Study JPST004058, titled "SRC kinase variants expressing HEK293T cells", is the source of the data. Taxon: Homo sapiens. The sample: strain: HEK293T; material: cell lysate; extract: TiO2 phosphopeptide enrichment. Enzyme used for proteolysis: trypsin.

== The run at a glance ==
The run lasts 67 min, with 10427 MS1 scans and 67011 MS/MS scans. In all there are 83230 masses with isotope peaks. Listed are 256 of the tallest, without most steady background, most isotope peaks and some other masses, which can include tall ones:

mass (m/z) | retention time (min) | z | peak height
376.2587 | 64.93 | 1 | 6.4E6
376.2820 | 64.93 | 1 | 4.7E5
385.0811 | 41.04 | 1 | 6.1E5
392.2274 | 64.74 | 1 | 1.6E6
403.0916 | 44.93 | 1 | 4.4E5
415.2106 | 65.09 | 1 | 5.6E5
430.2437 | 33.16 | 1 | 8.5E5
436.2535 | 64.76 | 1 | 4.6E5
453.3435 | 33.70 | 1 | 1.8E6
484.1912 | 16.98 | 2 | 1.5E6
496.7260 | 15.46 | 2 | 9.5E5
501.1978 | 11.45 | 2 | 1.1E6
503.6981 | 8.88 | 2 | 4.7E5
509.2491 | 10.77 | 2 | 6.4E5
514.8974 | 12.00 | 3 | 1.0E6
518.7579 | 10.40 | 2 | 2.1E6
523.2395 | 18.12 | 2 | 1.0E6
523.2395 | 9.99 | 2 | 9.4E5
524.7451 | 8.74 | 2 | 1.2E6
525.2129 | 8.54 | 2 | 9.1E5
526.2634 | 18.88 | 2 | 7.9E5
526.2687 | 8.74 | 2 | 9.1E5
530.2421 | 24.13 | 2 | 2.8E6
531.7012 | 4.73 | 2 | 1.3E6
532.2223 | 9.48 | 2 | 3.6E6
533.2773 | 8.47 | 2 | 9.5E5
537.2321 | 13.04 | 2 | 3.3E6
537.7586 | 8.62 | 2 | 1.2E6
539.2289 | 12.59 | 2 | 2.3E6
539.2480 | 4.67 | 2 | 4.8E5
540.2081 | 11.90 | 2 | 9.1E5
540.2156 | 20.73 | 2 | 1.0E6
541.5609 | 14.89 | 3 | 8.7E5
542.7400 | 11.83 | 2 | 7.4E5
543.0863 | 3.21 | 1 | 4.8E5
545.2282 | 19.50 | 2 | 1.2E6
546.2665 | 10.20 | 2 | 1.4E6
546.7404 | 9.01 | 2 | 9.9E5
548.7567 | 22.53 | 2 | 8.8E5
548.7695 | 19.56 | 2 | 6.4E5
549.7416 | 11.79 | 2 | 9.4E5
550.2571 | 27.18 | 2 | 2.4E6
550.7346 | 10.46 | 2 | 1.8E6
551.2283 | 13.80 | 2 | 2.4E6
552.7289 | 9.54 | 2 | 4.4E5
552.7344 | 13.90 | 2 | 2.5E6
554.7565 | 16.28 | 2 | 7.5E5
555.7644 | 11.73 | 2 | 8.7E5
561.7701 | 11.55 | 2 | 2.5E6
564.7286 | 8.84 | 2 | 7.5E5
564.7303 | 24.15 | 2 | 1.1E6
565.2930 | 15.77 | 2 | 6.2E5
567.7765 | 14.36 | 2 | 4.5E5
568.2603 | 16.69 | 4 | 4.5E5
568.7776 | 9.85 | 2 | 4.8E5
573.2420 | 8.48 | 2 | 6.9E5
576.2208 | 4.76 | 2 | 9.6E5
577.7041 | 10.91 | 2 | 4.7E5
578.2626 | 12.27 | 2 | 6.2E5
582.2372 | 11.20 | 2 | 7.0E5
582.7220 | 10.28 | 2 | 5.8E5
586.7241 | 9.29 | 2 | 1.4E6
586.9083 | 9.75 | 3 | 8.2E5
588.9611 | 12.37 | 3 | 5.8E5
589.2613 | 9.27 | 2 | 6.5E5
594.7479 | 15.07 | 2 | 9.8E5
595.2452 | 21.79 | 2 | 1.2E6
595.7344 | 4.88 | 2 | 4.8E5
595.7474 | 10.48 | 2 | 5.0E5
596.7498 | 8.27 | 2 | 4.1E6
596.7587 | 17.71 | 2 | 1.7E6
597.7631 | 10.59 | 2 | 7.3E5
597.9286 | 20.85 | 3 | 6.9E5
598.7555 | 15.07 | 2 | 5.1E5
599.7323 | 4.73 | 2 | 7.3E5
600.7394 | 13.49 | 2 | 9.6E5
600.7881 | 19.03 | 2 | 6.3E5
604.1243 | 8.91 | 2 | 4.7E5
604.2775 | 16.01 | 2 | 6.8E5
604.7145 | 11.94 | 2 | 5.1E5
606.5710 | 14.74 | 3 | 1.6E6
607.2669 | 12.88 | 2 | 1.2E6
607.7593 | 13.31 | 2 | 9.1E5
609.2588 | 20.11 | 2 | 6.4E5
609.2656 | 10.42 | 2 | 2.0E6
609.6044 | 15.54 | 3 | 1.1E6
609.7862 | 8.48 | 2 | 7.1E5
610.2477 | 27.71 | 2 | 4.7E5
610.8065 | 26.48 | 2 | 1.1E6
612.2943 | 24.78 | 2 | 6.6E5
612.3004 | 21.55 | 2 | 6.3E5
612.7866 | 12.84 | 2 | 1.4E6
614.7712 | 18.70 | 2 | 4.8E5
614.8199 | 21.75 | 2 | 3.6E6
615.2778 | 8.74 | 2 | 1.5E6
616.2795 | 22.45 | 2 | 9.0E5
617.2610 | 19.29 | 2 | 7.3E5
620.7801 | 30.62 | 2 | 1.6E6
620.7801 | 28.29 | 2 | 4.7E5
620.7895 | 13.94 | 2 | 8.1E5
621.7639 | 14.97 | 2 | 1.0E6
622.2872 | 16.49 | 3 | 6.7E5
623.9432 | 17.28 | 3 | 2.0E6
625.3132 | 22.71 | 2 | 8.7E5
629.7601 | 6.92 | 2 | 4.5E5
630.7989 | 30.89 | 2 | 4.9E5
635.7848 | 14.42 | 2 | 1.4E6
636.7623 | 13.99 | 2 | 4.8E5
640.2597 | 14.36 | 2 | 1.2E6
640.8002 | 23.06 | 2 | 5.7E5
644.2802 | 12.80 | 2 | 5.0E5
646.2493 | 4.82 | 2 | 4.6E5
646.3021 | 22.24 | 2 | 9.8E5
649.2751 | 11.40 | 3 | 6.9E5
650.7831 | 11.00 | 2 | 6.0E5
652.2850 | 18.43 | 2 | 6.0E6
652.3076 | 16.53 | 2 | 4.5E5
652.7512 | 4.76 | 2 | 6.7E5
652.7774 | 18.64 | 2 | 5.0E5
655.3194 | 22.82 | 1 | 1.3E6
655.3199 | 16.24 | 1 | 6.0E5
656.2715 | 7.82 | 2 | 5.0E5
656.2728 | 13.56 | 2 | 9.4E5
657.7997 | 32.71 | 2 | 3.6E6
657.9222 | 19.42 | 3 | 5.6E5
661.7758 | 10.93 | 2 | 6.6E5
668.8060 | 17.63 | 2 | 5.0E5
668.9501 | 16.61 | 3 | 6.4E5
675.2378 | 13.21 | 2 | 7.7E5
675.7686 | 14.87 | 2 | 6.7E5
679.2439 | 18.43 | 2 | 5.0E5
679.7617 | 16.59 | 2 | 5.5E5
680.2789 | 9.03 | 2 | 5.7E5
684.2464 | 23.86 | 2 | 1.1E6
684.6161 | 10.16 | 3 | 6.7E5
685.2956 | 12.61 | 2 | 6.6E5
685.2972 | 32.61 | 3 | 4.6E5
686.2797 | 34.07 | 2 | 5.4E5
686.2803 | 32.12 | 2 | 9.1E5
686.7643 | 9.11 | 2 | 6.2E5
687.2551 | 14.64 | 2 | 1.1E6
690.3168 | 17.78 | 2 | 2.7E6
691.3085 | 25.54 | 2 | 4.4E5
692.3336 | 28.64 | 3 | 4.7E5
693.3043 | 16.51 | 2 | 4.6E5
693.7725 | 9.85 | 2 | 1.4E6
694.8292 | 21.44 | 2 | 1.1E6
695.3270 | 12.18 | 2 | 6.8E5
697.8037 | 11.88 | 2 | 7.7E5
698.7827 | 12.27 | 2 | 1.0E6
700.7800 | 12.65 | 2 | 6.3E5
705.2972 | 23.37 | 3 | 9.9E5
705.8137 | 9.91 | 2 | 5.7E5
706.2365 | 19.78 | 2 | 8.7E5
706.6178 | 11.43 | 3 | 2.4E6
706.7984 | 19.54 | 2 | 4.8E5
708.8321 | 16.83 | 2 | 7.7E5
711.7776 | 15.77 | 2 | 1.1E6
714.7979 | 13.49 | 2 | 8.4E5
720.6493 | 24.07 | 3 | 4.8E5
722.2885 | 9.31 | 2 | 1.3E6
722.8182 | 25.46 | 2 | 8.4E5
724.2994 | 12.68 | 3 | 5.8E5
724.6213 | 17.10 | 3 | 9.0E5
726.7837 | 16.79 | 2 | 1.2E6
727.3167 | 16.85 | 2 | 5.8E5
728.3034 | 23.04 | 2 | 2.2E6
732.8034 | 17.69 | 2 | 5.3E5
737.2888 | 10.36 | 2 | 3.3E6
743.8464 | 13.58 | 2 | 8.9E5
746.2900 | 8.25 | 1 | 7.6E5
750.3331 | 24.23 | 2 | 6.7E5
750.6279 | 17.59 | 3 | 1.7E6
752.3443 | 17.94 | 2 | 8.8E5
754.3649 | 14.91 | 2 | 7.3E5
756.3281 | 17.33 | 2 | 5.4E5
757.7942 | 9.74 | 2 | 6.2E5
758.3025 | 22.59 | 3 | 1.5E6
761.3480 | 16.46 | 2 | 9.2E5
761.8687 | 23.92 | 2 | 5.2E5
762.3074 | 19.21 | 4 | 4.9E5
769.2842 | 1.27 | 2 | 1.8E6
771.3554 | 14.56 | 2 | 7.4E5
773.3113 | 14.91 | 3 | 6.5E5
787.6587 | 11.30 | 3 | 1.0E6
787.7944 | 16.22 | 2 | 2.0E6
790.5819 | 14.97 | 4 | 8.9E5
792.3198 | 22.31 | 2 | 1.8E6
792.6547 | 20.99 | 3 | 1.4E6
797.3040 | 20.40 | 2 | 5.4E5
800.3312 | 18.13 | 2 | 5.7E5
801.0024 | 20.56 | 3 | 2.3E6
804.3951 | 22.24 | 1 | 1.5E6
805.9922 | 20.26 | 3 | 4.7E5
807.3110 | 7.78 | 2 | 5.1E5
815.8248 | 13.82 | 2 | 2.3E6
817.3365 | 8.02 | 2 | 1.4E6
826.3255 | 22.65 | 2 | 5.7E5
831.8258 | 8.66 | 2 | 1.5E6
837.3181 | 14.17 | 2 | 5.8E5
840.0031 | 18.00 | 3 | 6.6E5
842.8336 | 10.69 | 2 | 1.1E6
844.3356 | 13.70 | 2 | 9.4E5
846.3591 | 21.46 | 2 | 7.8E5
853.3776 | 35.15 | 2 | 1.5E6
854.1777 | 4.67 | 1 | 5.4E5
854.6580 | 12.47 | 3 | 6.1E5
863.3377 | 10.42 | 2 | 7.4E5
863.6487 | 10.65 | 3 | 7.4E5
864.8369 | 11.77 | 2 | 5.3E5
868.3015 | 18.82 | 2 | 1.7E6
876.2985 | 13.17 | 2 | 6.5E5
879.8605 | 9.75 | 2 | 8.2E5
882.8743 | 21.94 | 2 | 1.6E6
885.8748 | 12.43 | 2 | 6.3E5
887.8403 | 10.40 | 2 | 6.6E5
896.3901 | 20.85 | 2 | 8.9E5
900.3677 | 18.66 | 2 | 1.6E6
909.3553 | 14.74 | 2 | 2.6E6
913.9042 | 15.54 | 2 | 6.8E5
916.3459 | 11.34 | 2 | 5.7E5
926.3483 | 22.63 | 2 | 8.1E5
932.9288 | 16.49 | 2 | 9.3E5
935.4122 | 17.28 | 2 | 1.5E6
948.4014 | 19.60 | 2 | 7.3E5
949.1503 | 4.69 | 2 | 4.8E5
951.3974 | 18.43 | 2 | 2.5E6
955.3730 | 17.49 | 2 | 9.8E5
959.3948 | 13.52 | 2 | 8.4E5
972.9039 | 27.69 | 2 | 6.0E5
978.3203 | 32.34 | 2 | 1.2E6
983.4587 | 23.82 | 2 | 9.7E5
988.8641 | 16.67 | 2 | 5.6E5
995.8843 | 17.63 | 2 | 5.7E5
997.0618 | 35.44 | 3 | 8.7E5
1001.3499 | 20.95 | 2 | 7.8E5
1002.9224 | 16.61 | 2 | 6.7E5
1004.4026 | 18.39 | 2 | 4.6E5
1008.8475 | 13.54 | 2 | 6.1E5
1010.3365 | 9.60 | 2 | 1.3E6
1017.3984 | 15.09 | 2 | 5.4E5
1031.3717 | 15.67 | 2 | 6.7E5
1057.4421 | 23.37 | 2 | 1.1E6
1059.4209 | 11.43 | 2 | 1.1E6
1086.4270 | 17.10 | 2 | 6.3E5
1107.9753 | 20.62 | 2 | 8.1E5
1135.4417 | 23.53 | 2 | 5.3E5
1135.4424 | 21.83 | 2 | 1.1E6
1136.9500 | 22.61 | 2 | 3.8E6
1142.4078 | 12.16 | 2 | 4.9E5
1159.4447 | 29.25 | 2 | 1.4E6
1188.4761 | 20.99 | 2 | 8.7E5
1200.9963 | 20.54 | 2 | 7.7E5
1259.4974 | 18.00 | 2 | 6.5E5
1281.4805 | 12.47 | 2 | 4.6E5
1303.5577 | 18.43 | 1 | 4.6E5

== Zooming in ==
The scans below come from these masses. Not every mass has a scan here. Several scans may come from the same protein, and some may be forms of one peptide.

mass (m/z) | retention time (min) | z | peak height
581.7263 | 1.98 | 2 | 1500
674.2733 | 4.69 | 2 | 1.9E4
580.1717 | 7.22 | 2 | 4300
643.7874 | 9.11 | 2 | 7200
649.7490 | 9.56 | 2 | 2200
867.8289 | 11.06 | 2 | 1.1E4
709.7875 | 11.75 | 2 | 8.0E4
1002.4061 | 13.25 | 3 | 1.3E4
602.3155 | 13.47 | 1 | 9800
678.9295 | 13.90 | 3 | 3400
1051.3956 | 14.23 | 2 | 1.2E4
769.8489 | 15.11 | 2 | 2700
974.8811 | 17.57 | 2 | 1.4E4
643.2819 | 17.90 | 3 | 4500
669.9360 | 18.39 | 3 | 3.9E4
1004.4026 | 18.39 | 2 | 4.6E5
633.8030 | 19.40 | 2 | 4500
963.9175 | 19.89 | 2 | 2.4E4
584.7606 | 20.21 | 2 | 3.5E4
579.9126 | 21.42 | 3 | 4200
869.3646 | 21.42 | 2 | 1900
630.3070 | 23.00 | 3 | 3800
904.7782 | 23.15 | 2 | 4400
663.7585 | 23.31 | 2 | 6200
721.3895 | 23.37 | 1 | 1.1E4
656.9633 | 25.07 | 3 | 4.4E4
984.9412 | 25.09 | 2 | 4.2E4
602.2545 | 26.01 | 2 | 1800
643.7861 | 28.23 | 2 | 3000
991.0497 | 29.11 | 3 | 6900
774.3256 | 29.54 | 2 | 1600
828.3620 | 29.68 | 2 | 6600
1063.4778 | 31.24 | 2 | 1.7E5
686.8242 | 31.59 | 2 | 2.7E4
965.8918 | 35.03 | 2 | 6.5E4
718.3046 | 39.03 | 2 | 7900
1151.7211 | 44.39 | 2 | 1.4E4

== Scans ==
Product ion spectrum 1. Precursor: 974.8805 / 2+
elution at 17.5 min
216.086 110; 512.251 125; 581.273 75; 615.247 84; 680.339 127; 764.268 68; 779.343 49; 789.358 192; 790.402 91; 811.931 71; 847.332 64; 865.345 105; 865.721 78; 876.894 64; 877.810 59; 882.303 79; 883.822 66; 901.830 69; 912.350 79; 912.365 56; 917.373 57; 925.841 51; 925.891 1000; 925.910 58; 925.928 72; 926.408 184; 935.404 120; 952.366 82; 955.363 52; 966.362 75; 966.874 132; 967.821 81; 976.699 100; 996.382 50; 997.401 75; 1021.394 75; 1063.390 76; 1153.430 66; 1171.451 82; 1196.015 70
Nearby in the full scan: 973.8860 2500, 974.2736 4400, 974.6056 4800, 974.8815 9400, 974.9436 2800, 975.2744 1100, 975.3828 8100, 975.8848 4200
Proposed sequence: KGNPDS[Phospho]VSNT[Phospho]PEMEQR (0.55); or KGNPDSVS[Phospho]NT[Phospho]PEMEQR (0.20); or KGNPDS[Phospho]VS[Phospho]NTPEMEQR (0.15)
Ions assigned (best match): 512.251 b5; 581.273 b6-H3PO4; 615.247 internal PEMEQ; 680.339 b7-H3PO4; 789.358 y6; 847.332 b8-H2O; 865.345 b8; 901.830 y15-H2O^2+; 925.891 precursor-H3PO4^2+; 952.366 y7-H2O; 966.362 precursor-NH3^2+; 1153.430 y9-H2O; 1171.451 y9

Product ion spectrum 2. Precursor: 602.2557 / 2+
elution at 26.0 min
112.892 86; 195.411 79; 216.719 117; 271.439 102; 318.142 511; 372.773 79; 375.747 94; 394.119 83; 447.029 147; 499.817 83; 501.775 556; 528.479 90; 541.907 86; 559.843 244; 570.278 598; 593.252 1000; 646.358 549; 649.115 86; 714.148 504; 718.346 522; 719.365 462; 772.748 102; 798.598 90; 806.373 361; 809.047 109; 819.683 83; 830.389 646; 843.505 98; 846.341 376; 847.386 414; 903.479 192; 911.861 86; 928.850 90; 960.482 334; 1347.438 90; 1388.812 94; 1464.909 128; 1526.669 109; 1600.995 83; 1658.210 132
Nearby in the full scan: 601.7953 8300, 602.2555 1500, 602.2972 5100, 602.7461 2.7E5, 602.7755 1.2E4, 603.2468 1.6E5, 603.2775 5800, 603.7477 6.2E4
Proposed sequence: no reliable match

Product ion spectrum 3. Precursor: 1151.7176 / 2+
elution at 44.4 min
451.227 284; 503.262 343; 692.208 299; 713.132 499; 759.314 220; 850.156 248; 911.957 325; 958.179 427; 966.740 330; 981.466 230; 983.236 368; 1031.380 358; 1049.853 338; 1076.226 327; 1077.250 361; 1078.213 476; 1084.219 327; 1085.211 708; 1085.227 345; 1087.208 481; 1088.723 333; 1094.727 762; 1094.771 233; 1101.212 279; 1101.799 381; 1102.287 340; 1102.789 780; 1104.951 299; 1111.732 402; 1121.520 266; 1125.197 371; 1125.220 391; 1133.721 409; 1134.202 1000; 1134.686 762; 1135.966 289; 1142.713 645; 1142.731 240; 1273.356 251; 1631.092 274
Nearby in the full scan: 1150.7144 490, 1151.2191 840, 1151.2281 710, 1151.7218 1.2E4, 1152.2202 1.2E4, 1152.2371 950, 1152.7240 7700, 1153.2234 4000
Proposed sequence: no confident match

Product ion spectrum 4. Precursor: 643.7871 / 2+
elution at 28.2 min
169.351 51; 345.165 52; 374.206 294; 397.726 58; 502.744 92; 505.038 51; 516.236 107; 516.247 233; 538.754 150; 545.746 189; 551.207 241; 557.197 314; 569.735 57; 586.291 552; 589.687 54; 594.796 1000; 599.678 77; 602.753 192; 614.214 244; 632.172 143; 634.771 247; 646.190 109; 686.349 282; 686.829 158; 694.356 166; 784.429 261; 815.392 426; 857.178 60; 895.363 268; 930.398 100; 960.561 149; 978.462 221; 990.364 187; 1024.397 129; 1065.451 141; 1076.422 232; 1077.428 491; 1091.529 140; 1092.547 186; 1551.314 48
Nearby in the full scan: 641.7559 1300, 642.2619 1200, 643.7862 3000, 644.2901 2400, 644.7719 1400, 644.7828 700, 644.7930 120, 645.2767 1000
Proposed sequence: PLYEGLGS[Phospho]GGEK (0.99)
Ions assigned: 374.206 b3; 516.247 y6-H3PO4; 557.197 y5; 594.796 precursor-H3PO4^2+; 614.214 y6; 634.771 precursor-H2O^2+; 686.349 y8-H3PO4; 815.392 y9-H3PO4; 895.363 y9-H2O; 978.462 y10-H3PO4; 1076.422 y10; 1091.529 y11-H3PO4

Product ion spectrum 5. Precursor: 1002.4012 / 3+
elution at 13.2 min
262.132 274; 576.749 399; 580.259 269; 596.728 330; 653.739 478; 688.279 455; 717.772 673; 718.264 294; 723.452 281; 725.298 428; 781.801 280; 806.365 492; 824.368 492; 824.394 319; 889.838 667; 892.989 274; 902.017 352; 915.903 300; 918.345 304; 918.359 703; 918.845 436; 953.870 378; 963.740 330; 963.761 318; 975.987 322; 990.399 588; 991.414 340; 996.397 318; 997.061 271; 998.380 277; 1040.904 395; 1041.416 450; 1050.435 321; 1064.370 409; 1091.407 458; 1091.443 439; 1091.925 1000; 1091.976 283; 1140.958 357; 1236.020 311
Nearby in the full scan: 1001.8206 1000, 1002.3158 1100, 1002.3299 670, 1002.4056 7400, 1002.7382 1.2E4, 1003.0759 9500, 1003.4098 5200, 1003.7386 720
Proposed sequence: SSSTSSSTVTSSAGSEQQNQSSSGSES[Phospho]TDK (0.30); or SSSTSSSTVTSSAGSEQQNQSSSGS[Phospho]ESTDK (0.25); or SSSTSSSTVTSSAGSEQQNQSSS[Phospho]GSESTDK (0.15); or SSSTSSSTVTSSAGSEQQNQSSSGSEST[Phospho]DK (0.10); or none of these (0.20)
Ions assigned (best match): 596.728 y11^2+; 653.739 y12^2+; 717.772 y13^2+; 725.298 b8; 781.801 y14^2+; 806.365 b9-H2O; 824.368 b9; 889.838 y16^2+; 918.345 y17^2+; 918.845 y17^2+ iso1; 953.870 y18^2+; 996.397 precursor-H2O^3+; 1040.904 y20^2+; 1064.370 y10; 1091.407 y21^2+; 1091.976 y22-H3PO4^2+; 1140.958 y22^2+

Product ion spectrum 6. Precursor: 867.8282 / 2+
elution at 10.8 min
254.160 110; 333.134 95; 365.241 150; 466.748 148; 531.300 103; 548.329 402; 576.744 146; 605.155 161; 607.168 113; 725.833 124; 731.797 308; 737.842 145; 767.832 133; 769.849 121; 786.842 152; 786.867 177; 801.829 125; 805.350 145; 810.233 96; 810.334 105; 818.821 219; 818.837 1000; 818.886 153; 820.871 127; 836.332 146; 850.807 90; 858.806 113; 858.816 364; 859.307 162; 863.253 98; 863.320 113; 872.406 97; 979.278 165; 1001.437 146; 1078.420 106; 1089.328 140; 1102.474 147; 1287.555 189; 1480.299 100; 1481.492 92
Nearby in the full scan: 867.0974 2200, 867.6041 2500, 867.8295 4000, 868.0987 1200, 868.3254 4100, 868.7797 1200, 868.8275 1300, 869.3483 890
Proposed sequence: RPPKS[Phospho]PEEEGQM[Oxidation]SS[Phospho] (0.45); or RPPKS[Phospho]PEEEGQM[Oxidation]S[Phospho]S (0.45)
Ions assigned (best match): 254.160 b2; 548.329 b5-H3PO4; 605.155 y5; 731.797 b12^2+; 818.837 precursor-H3PO4^2+; 858.816 precursor-H2O^2+; 859.307 precursor-NH3^2+; 863.253 y7; 872.406 b7; 1001.437 b8; 1089.328 y9; 1481.492 y12

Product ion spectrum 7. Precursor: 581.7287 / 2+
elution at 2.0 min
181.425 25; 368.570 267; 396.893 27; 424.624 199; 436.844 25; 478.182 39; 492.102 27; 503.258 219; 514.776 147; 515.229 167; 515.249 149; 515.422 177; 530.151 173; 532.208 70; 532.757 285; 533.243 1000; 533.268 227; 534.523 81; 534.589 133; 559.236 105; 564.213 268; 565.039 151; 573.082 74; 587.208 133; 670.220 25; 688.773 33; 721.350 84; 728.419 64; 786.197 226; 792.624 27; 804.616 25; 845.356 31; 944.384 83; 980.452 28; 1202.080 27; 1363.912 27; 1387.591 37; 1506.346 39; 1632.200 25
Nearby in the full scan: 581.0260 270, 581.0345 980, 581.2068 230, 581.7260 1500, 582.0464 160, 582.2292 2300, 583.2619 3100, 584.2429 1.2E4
Proposed sequence: no reliable match

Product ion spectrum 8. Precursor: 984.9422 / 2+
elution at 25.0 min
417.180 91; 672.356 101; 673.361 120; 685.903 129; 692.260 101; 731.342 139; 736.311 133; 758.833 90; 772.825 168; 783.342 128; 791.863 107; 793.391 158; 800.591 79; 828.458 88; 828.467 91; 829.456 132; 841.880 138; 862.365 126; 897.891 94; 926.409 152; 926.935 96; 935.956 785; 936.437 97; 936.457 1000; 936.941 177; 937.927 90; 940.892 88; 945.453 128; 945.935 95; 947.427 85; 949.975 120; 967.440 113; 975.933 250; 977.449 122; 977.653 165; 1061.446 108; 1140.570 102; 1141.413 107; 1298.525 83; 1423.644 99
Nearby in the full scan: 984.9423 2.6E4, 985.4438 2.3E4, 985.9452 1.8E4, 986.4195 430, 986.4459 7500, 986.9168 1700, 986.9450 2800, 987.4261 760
Proposed sequence: VGMVETNS[Phospho]QDRPVDDVK (0.85); or VGMVET[Phospho]NSQDRPVDDVK (0.05)
Ions assigned (best match): 417.180 internal GMVE; 672.356 y6; 731.342 b7; 783.342 y13-NH3^2+; 828.458 y7; 862.365 b15^2+; 897.891 y15-H2O^2+; 926.409 y16-H2O^2+; 935.956 precursor-H3PO4^2+; 936.457 precursor-H3PO4^2+ iso1; 975.933 precursor-H2O^2+; 1140.570 y10-H3PO4; 1141.413 b10

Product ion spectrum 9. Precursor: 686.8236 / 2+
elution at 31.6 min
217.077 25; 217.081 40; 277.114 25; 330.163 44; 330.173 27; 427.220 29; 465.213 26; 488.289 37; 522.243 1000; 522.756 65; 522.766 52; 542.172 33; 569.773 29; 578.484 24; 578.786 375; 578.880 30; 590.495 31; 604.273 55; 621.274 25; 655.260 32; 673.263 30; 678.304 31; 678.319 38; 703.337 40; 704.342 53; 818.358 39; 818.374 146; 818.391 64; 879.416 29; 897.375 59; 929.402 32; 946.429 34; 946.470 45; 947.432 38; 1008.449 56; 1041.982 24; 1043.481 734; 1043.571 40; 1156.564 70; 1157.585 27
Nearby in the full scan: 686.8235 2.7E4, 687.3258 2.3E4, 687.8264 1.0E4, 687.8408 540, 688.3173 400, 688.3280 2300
Proposed sequence: SELPQDVY[Phospho]TIK (0.98)
Ions assigned: 217.081 b2; 330.163 b3; 427.220 b4; 522.243 y8^2+; 578.786 y9^2+; 604.273 y4; 678.304 precursor-NH3^2+; 703.337 y5; 818.374 y6; 929.402 y7-NH3; 946.429 y7; 947.432 y7 iso1; 1043.481 y8; 1156.564 y9

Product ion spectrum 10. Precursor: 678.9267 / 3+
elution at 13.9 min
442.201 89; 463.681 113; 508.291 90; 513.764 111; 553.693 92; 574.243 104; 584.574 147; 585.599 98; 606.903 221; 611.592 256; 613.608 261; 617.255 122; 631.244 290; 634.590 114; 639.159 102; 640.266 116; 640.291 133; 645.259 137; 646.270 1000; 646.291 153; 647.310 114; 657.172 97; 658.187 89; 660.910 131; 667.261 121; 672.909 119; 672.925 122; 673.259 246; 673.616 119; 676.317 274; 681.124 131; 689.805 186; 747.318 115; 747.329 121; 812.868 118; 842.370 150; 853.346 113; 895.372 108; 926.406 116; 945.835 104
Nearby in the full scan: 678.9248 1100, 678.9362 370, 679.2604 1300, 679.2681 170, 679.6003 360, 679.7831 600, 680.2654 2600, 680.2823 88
Proposed sequence: S[Phospho]ESGTDLREHS[Phospho]PSESEK (0.55); or SES[Phospho]GTDLREHS[Phospho]PSESEK (0.30); or SESGT[Phospho]DLREHS[Phospho]PSESEK (0.05)
Ions assigned (best match): 463.681 b8^2+; 631.244 b11-H3PO4^2+; 639.159 b6-H2O; 646.270 precursor-H3PO4^3+; 657.172 b6; 672.925 precursor-H2O^3+; 673.259 precursor-NH3^3+; 676.317 y6; 689.805 y11^2+; 747.318 y12^2+

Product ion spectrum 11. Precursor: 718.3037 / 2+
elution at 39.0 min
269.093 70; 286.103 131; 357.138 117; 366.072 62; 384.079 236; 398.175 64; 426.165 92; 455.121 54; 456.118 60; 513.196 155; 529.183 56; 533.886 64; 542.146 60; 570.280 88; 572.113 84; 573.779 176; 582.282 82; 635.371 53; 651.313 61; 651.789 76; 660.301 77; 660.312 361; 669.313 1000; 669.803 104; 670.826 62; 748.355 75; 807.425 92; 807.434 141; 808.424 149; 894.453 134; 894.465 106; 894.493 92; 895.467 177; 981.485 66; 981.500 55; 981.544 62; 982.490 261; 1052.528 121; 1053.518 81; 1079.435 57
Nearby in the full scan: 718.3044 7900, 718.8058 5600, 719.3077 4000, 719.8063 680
Proposed sequence: S[Phospho]SEASSGDFLDLK (0.65); or SS[Phospho]EASSGDFLDLK (0.25); or none of these (0.10)
Ions assigned (best match): 286.103 b3-H3PO4; 357.138 b4-H3PO4; 366.072 b3-H2O; 384.079 b3; 455.121 b4; 542.146 b5; 582.282 y11-H2O^2+; 635.371 y5; 669.313 precursor-H3PO4^2+; 807.425 y7; 894.453 y8; 981.485 y9; 1052.528 y10

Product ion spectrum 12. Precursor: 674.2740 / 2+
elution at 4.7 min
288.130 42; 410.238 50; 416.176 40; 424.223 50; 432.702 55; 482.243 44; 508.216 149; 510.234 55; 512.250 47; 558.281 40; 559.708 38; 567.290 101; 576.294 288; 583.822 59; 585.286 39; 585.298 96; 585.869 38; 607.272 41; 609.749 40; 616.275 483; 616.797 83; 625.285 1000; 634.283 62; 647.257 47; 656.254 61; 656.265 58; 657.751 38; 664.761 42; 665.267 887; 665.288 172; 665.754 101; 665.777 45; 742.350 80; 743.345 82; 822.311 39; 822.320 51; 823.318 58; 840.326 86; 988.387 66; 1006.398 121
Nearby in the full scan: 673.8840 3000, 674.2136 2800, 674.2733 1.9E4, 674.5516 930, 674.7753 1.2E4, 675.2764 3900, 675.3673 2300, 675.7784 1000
Proposed sequence: ETGQTRS[Phospho]PS[Phospho]PK (0.75); or ETGQT[Phospho]RSPS[Phospho]PK (0.20)
Ions assigned (best match): 410.238 y4-H3PO4; 416.176 b4; 508.216 y4; 510.234 y9-H3PO4^2+; 609.749 y10^2+; 625.285 precursor-H3PO4^2+; 665.267 precursor-H2O^2+; 665.754 precursor-NH3^2+; 742.350 b7-H3PO4; 822.311 b7-H2O; 840.326 b7; 1006.398 b9-H3PO4

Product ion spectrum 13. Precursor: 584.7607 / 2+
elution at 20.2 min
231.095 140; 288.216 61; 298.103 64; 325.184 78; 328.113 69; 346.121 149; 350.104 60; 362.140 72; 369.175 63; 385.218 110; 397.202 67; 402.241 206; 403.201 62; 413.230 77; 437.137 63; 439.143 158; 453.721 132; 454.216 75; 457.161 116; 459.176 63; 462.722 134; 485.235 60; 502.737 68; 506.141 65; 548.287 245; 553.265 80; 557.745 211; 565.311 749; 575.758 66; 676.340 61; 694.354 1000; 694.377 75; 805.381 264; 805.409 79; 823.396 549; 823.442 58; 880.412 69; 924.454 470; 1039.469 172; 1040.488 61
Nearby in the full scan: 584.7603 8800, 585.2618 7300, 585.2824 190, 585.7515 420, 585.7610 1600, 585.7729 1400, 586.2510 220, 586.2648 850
Proposed sequence: EDTEEYNLR (0.99)
Ions assigned: 328.113 b3-H2O; 346.121 b3; 385.218 y3-NH3; 402.241 y3; 403.201 y6-H2O^2+; 453.721 y7-H2O^2+; 454.216 y7-NH3^2+; 457.161 b4-H2O; 462.722 y7^2+; 548.287 y4-NH3; 565.311 y4; 575.758 precursor-H2O^2+; 676.340 y5-H2O; 694.354 y5; 805.381 y6-H2O; 823.396 y6; 924.454 y7; 1039.469 y8

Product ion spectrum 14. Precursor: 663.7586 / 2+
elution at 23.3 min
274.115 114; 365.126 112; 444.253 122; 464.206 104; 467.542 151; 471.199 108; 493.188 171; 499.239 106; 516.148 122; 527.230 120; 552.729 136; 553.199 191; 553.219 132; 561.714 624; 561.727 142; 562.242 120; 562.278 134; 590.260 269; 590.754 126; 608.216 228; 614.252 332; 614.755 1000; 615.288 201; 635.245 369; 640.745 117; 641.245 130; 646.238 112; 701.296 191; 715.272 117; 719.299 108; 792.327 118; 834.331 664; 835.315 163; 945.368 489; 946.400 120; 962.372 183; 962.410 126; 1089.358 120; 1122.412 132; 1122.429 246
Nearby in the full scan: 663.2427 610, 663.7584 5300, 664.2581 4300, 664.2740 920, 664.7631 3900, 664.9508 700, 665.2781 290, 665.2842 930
Proposed sequence: GFC[Carbamidomethyl]QDESIY[Phospho]K (0.98)
Ions assigned: 365.126 b3; 493.188 b4; 553.199 y8-NH3^2+; 561.714 y8^2+; 590.260 y4; 608.216 b5; 635.245 y9^2+; 701.296 y5-H2O; 719.299 y5; 834.331 y6; 945.368 y7-NH3; 962.372 y7; 1122.412 y8

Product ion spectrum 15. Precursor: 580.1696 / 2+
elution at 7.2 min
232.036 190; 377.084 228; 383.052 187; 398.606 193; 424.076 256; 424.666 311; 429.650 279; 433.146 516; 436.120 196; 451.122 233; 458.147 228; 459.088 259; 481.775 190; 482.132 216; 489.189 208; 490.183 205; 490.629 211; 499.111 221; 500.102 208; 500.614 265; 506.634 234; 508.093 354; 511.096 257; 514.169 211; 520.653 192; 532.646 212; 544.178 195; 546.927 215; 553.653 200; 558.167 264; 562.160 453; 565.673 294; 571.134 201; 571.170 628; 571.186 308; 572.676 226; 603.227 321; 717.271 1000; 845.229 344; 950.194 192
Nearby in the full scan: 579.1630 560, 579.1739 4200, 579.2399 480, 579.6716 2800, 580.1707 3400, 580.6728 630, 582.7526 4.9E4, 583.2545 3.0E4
Proposed sequence: AS[Phospho]SMS[Phospho]GSC[Carbamidomethyl]GR (0.15); or ASS[Phospho]MSGS[Phospho]C[Carbamidomethyl]GR (0.10); or ASS[Phospho]MS[Phospho]GSC[Carbamidomethyl]GR (0.10); or AS[Phospho]SMSGS[Phospho]C[Carbamidomethyl]GR (0.05); or none of these (0.60)
Ions assigned (best match): 571.170 precursor-H2O^2+

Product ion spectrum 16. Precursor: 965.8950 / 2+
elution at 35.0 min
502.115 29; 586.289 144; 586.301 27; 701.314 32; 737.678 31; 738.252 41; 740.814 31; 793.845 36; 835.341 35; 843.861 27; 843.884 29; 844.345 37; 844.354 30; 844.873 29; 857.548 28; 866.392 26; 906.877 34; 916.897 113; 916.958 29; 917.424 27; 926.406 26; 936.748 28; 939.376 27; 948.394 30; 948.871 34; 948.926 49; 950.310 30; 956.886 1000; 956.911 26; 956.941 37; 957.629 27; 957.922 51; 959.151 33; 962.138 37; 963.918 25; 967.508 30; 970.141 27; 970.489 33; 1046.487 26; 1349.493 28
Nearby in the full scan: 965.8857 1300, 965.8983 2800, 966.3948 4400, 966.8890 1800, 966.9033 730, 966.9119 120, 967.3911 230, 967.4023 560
Proposed sequence: EDTEEY[Phospho]NLRDYFEK (0.70); or EDT[Phospho]EEYNLRDYFEK (0.20)
Ions assigned (best match): 586.289 y4; 701.314 y5; 835.341 y12-NH3^2+; 843.861 y12^2+; 916.897 precursor-H3PO4^2+; 956.886 precursor-H2O^2+; 970.489 y7

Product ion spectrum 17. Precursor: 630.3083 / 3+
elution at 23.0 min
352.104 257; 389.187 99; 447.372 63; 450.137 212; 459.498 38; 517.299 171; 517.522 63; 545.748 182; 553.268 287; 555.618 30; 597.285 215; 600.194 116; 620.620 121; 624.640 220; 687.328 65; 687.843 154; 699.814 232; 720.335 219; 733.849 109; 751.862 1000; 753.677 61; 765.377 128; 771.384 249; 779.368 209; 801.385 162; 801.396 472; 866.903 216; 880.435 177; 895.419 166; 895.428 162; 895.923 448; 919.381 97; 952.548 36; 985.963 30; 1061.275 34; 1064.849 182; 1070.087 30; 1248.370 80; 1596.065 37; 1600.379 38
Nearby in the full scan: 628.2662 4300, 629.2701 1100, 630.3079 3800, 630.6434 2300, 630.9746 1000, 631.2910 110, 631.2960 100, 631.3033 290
Proposed sequence: VGMVETNSQDRPVDDVK (0.90)
Ions assigned: 597.285 y16^3+; 624.640 precursor-NH3^3+; 687.328 y12^2+; 751.862 y13^2+; 801.396 y14^2+; 866.903 y15^2+; 895.419 y16^2+

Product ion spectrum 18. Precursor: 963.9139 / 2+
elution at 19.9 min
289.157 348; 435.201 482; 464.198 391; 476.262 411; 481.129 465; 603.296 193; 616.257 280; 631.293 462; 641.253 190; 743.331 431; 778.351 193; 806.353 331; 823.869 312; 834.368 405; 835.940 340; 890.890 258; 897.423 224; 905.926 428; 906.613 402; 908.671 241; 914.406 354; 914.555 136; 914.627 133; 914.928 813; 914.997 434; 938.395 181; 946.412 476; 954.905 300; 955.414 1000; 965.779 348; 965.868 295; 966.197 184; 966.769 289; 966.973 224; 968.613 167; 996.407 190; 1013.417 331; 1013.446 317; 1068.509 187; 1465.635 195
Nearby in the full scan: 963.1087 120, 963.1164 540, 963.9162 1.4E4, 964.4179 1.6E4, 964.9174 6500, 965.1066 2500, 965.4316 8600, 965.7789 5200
Proposed sequence: not identified

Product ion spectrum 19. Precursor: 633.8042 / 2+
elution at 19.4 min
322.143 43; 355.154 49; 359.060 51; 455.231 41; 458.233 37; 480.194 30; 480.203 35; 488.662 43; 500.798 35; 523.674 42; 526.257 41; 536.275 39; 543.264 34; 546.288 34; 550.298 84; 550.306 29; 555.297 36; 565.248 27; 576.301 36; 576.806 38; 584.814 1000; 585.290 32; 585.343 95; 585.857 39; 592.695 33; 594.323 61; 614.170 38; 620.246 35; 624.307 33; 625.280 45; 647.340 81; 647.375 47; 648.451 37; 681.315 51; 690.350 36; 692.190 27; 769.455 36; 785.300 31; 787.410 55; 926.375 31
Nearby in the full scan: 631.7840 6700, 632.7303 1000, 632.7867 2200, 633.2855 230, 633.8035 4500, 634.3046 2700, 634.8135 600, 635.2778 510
Proposed sequence: S[Phospho]VGRPPGPYTR (0.90)
Ions assigned: 480.194 b4; 536.275 y4; 550.306 y10^2+; 584.814 precursor-H3PO4^2+; 625.280 precursor-NH3^2+; 690.350 y6; 787.410 y7

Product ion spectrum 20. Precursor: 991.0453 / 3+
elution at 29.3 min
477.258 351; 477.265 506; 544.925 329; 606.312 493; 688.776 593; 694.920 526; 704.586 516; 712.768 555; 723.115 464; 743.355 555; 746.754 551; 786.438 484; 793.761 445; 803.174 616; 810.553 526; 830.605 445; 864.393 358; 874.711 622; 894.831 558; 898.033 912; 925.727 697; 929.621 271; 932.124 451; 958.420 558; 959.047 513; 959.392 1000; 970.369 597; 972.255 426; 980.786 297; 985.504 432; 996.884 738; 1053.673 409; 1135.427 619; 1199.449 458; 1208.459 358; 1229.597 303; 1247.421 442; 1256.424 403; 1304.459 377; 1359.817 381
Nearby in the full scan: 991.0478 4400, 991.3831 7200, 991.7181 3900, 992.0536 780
Proposed sequence: ALFKPPEDSQDDES[Phospho]DS[Phospho]DAEEEQTTK (0.40); or ALFKPPEDS[Phospho]QDDESDS[Phospho]DAEEEQTTK (0.10); or ALFKPPEDS[Phospho]QDDES[Phospho]DSDAEEEQTTK (0.10); or none of these (0.40)
Ions assigned (best match): 477.265 y4; 606.312 y5; 864.393 y7; 985.504 b9; 1199.449 y10-H2O; 1247.421 y21-H2O^2+; 1256.424 y21^2+

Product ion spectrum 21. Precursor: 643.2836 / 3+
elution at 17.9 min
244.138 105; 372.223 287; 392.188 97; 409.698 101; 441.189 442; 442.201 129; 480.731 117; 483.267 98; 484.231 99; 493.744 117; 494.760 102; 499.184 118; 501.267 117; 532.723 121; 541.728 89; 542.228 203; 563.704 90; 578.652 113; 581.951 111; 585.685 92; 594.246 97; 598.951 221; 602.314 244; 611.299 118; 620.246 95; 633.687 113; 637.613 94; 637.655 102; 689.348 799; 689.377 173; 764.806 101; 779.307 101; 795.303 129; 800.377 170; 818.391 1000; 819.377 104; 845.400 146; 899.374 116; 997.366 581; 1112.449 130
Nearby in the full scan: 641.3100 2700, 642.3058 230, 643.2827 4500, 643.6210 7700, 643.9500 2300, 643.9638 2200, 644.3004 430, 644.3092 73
Proposed sequence: SRPTS[Phospho]EGSDIESTEPQK (0.55); or SRPT[Phospho]SEGSDIESTEPQK (0.30); or S[Phospho]RPTSEGSDIESTEPQK (0.15)
Ions assigned (best match): 244.138 b2; 372.223 y3; 409.698 y7^2+; 499.184 b9^2+; 501.267 y4; 602.314 y5; 620.246 b11^2+; 637.613 precursor-NH3^3+; 689.348 y6; 795.303 b7; 800.377 y7-H2O; 818.391 y7; 899.374 b9-H3PO4; 997.366 b9

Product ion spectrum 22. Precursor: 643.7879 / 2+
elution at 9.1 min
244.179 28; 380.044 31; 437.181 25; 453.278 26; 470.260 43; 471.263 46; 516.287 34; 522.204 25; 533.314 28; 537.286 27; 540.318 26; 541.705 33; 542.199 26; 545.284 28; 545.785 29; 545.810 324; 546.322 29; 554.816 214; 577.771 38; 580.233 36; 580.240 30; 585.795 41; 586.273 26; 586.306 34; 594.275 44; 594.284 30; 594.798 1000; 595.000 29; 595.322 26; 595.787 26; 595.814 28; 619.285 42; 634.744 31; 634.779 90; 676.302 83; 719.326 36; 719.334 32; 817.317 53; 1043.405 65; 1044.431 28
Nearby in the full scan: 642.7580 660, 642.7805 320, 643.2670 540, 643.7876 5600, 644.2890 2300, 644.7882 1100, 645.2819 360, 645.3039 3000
Proposed sequence: IETSYMDGTNR (0.45); or none of these (0.55)
Ions assigned: 594.275 b5; 634.779 precursor-H2O^2+; 1044.431 y9

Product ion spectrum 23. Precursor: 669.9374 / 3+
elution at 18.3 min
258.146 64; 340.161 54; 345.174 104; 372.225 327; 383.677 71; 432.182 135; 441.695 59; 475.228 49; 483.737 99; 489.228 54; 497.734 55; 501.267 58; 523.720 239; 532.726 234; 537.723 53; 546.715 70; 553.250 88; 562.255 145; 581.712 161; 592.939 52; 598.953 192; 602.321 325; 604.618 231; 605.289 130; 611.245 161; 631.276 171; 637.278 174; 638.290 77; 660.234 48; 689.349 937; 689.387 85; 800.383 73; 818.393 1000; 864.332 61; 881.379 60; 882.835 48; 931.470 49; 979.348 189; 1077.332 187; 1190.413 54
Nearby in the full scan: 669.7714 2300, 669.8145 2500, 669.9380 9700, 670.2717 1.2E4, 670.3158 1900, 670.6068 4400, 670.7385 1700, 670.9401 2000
Proposed sequence: S[Phospho]RPTS[Phospho]EGSDIESTEPQK (0.20); or SRPT[Phospho]S[Phospho]EGSDIESTEPQK (0.20); or SRPTS[Phospho]EGS[Phospho]DIESTEPQK (0.20); or S[Phospho]RPT[Phospho]SEGSDIESTEPQK (0.10); or none of these (0.30)
Ions assigned (best match): 258.146 y2-NH3; 345.174 y6^2+; 372.225 y3; 501.267 y4; 546.715 b10-H3PO4^2+; 602.321 y5; 611.245 b11-H3PO4^2+; 637.278 precursor-H3PO4^3+; 660.234 b11^2+; 689.349 y6; 800.383 y7-H2O; 818.393 y7; 864.332 b8-H3PO4; 931.470 y8; 979.348 b9-H3PO4; 1077.332 b9; 1190.413 b10

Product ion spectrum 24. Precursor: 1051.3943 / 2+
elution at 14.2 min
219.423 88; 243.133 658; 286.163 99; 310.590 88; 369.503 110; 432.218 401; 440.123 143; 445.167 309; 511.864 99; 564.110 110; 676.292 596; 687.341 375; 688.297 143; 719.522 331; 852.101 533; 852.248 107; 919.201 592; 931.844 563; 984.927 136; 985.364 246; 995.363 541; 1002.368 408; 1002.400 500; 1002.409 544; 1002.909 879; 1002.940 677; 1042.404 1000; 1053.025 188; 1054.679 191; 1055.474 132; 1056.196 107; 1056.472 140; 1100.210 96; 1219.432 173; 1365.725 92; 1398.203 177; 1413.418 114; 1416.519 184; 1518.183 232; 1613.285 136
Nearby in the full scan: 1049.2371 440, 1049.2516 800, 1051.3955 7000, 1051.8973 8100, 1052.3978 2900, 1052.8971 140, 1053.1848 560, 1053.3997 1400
Proposed sequence: LESGGGGEGGEGT[Phospho]EEEDGAER (0.50); or LES[Phospho]GGGGEGGEGTEEEDGAER (0.10); or none of these (0.40)
Ions assigned (best match): 243.133 b2; 432.218 y4; 676.292 y6; 1002.409 precursor-H3PO4^2+; 1002.909 precursor-H3PO4^2+ iso1; 1042.404 precursor-H2O^2+

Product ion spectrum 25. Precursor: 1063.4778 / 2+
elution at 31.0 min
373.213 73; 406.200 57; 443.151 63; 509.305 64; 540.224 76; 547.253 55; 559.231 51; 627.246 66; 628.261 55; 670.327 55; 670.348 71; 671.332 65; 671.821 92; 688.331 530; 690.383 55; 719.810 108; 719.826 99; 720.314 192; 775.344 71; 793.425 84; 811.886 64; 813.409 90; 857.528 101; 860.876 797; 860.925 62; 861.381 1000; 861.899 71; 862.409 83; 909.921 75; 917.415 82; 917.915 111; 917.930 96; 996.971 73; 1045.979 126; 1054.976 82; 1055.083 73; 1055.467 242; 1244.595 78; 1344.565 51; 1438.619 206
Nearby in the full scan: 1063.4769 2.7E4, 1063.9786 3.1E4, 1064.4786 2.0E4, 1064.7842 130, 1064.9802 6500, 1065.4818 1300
Proposed sequence: EYIPGQPPLSQSSDSS[Phospho]PTR (0.75); or EYIPGQPPLSQSSDS[Phospho]SPTR (0.10); or none of these (0.15)
Ions assigned (best match): 373.213 y3; 406.200 b3; 540.224 y4; 627.246 y5; 670.327 b6-H2O; 688.331 b6; 719.810 y13^2+; 811.886 y16-H3PO4^2+; 860.876 y16^2+; 861.381 y16^2+ iso1; 917.415 y17^2+; 917.915 y17^2+ iso1; 1054.976 precursor-NH3^2+; 1438.619 y13

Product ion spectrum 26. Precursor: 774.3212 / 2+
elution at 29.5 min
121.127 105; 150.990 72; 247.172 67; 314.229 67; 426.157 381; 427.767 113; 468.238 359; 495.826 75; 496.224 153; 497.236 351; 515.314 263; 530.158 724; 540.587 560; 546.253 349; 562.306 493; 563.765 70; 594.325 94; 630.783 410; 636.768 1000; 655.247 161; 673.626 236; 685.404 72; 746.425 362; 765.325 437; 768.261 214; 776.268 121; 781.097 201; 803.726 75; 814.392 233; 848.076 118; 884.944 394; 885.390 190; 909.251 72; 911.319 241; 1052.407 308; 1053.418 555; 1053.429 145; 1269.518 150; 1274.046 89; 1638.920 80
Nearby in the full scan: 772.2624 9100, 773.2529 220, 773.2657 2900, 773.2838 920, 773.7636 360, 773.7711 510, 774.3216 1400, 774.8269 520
Proposed sequence: VGMAHPYESWY[Phospho]K (0.30); or VGMAHPYES[Phospho]WYK (0.30); or none of these (0.40)
Ions assigned (best match): 765.325 precursor-H2O^2+; 885.390 b8; 1052.407 y7

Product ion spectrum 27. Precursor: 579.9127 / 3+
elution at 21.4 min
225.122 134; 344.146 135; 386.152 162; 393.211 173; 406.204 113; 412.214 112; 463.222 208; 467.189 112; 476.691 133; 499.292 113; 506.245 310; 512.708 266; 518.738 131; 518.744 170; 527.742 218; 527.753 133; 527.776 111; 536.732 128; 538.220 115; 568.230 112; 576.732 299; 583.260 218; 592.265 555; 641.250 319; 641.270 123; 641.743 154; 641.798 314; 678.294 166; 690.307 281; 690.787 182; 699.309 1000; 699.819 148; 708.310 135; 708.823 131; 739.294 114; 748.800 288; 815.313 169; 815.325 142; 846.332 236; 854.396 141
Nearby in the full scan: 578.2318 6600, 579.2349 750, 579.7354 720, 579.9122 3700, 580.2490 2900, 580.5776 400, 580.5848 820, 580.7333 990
Proposed sequence: ELDVEEAHAAS[Phospho]TEEK (0.95)
Ions assigned: 225.122 b2-H2O; 344.146 internal DVE; 463.222 y9-H3PO4^2+; 467.189 internal EEAH; 476.691 y8^2+; 506.245 y4; 527.742 y10-H3PO4^2+; 576.732 y10^2+; 592.265 y11-H3PO4^2+; 641.250 y11^2+; 641.798 y12-H3PO4^2+; 690.787 y12^2+; 699.309 y13-H3PO4^2+; 739.294 y13-H2O^2+; 815.313 y7; 854.396 y8-H3PO4

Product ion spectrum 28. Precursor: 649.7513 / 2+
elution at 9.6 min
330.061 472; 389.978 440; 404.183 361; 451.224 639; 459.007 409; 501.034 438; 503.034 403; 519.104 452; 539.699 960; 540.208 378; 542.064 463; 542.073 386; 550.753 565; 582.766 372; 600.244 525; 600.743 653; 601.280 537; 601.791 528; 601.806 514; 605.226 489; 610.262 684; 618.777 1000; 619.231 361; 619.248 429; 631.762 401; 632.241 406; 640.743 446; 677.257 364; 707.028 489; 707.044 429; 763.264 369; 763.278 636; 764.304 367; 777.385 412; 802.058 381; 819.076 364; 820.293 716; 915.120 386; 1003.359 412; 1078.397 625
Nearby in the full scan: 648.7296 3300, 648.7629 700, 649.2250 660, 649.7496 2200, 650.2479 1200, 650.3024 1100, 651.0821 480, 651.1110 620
Proposed sequence: GYGSGGGSGGY[Phospho]GSR (0.35); or none of these (0.65)
Ions assigned: 539.699 y12^2+; 605.226 b8-H2O; 619.231 y5; 640.743 precursor-H2O^2+; 763.278 y7; 820.293 y8; 1003.359 y11-H2O; 1078.397 y12

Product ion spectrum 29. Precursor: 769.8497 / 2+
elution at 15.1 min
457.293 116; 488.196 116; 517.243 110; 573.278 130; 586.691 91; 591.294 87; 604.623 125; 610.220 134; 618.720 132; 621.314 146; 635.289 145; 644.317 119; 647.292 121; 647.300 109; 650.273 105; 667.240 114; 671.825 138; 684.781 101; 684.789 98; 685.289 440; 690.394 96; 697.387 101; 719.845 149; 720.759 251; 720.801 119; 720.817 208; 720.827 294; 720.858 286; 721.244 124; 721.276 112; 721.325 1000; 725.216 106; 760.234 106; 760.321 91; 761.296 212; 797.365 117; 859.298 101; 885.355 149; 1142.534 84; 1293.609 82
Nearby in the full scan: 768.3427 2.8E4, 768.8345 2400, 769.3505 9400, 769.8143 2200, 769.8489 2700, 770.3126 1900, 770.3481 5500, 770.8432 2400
Proposed sequence: TGSPGS[Phospho]PGAGGVQSTAK (0.35); or TGSPGSPGAGGVQS[Phospho]TAK (0.15); or TGSPGSPGAGGVQST[Phospho]AK (0.05); or none of these (0.45)
Ions assigned (best match): 647.292 y14^2+; 720.858 precursor-H3PO4^2+; 721.244 b8; 1293.609 y14

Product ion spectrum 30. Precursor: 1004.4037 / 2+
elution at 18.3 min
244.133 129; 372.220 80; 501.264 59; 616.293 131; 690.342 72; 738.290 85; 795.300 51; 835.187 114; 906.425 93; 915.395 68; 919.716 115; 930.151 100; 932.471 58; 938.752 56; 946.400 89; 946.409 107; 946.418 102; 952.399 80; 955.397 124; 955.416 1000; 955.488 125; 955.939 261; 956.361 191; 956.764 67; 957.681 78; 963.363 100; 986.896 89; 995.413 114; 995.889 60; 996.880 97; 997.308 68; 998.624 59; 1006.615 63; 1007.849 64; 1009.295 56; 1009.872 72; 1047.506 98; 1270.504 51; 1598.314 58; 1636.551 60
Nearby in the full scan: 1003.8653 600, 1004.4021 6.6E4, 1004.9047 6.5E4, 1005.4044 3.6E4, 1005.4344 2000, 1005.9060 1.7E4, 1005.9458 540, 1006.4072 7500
Proposed sequence: SRPTS[Phospho]EGS[Phospho]DIESTEPQK (0.15); or S[Phospho]RPTSEGS[Phospho]DIESTEPQK (0.15); or SRPTS[Phospho]EGSDIES[Phospho]TEPQK (0.10); or S[Phospho]RPTSEGSDIES[Phospho]TEPQK (0.10); or none of these (0.50)
Ions assigned (best match): 372.220 y3; 501.264 y4; 738.290 b6; 795.300 b7; 955.416 precursor-H3PO4^2+; 995.413 precursor-H2O^2+; 995.889 precursor-NH3^2+; 1270.504 y11; 1636.551 b14

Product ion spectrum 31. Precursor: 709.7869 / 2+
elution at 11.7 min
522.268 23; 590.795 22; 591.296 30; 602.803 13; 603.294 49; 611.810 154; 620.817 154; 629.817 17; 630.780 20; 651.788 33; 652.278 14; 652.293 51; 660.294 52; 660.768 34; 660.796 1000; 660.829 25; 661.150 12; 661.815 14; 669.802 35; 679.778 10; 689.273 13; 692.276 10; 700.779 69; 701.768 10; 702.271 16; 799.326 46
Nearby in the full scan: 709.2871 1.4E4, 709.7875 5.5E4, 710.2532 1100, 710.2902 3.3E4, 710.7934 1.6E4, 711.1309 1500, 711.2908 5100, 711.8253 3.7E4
Proposed sequence: SRY[Phospho]SRS[Phospho]PYSR (0.25); or S[Phospho]RYSRS[Phospho]PYSR (0.25); or SRYS[Phospho]RS[Phospho]PYSR (0.10); or none of these (0.40)
Ions assigned (best match): 522.268 y4; 591.296 y5-H3PO4; 660.796 precursor-H3PO4^2+; 689.273 y5; 700.779 precursor-H2O^2+; 799.326 b6-H3PO4

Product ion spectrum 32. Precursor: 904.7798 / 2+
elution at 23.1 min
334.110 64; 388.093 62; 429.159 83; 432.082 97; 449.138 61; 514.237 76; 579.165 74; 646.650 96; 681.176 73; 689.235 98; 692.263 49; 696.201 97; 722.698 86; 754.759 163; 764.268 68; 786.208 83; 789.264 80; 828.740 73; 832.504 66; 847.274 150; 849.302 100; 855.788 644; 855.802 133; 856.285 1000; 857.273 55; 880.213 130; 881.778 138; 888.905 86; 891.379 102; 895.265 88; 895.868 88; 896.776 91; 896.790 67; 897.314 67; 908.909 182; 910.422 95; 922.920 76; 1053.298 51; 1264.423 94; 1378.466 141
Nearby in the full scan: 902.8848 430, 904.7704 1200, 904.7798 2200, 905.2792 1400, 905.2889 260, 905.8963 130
Proposed sequence: no peptide assigned

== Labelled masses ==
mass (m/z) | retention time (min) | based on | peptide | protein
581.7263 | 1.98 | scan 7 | unknown | -
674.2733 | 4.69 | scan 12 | ETGQTRS[Phospho]PS[Phospho]PK (site uncertain) | CWC25
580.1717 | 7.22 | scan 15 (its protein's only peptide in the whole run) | AS[Phospho]SMS[Phospho]GSC[Carbamidomethyl]GR (only a guess) | LZTS1, if the peptide is right (rests on one peptide)
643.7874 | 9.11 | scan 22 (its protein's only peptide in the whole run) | IETSYMDGTNR (only a guess) | NID1, if the peptide is right (rests on one peptide)
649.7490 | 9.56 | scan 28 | GYGSGGGSGGY[Phospho]GSR (only a guess) | HNRNPA3, if the peptide is right
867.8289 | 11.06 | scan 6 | RPPKS[Phospho]PEEEGQM[Oxidation]SS[Phospho] (site uncertain) | SRSF8
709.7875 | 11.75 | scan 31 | SRY[Phospho]SRS[Phospho]PYSR (only a guess) | SRSF8, if the peptide is right
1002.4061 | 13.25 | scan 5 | SSSTSSSTVTSSAGSEQQNQSSSGSES[Phospho]TDK (only a guess) | RYBP, if the peptide is right
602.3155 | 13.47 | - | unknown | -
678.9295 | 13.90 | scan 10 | S[Phospho]ESGTDLREHS[Phospho]PSESEK (site uncertain) | NFX1
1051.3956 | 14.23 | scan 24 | LESGGGGEGGEGT[Phospho]EEEDGAER (uncertain) | PRMT6, if the peptide is right
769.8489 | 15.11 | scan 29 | TGSPGS[Phospho]PGAGGVQSTAK (only a guess) | DYNC1LI2, if the peptide is right
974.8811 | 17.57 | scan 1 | KGNPDS[Phospho]VSNT[Phospho]PEMEQR (site uncertain) | NVL
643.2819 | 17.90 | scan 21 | SRPTS[Phospho]EGSDIESTEPQK (site uncertain) | LARP7
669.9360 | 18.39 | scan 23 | S[Phospho]RPTS[Phospho]EGSDIESTEPQK (only a guess) | LARP7, if the peptide is right
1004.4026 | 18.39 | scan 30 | SRPTS[Phospho]EGS[Phospho]DIESTEPQK (only a guess) | LARP7, if the peptide is right
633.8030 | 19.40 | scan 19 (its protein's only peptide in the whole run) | S[Phospho]VGRPPGPYTR | MTF2 (rests on one peptide)
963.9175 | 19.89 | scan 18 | unknown | -
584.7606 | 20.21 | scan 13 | EDTEEYNLR | HNRNPA3
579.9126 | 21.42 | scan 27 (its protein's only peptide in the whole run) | ELDVEEAHAAS[Phospho]TEEK | DCPS (rests on one peptide)
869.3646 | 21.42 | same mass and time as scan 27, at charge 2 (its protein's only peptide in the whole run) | ELDVEEAHAAS[Phospho]TEEK | DCPS (rests on one peptide)
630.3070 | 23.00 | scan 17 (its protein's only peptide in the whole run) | VGMVETNSQDRPVDDVK | PPIL1 (rests on one peptide)
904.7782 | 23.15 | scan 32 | unknown | -
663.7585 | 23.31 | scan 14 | GFC[Carbamidomethyl]QDESIY[Phospho]K | TOPBP1
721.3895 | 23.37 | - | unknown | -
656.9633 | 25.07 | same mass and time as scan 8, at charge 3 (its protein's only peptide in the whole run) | VGMVETNS[Phospho]QDRPVDDVK (site uncertain) | PPIL1 (rests on one peptide)
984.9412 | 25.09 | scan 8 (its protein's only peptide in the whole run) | VGMVETNS[Phospho]QDRPVDDVK (site uncertain) | PPIL1 (rests on one peptide)
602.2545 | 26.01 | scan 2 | unknown | -
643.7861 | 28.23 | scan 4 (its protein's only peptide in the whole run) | PLYEGLGS[Phospho]GGEK | ACTR10 (rests on one peptide)
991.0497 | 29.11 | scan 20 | ALFKPPEDSQDDES[Phospho]DS[Phospho]DAEEEQTTK (only a guess) | THOC5, if the peptide is right
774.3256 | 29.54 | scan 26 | VGMAHPYESWY[Phospho]K (only a guess) | SP9, if the peptide is right
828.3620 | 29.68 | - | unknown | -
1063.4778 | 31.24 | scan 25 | EYIPGQPPLSQSSDSS[Phospho]PTR (site uncertain) | EPRS1
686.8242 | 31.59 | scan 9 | SELPQDVY[Phospho]TIK | PPP2R5D
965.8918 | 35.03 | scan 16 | EDTEEY[Phospho]NLRDYFEK (site uncertain) | HNRNPA3
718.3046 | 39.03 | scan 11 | S[Phospho]SEASSGDFLDLK (site uncertain) | JPT1
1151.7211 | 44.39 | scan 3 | unknown | -

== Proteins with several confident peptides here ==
- Scans 13 and 16: 2 peptides of Heterogeneous nuclear ribonucleoprotein A3 (HNRNPA3, P51991). These scans cover residues 135-148 of its 378 residues. Scan 28 may belong here too.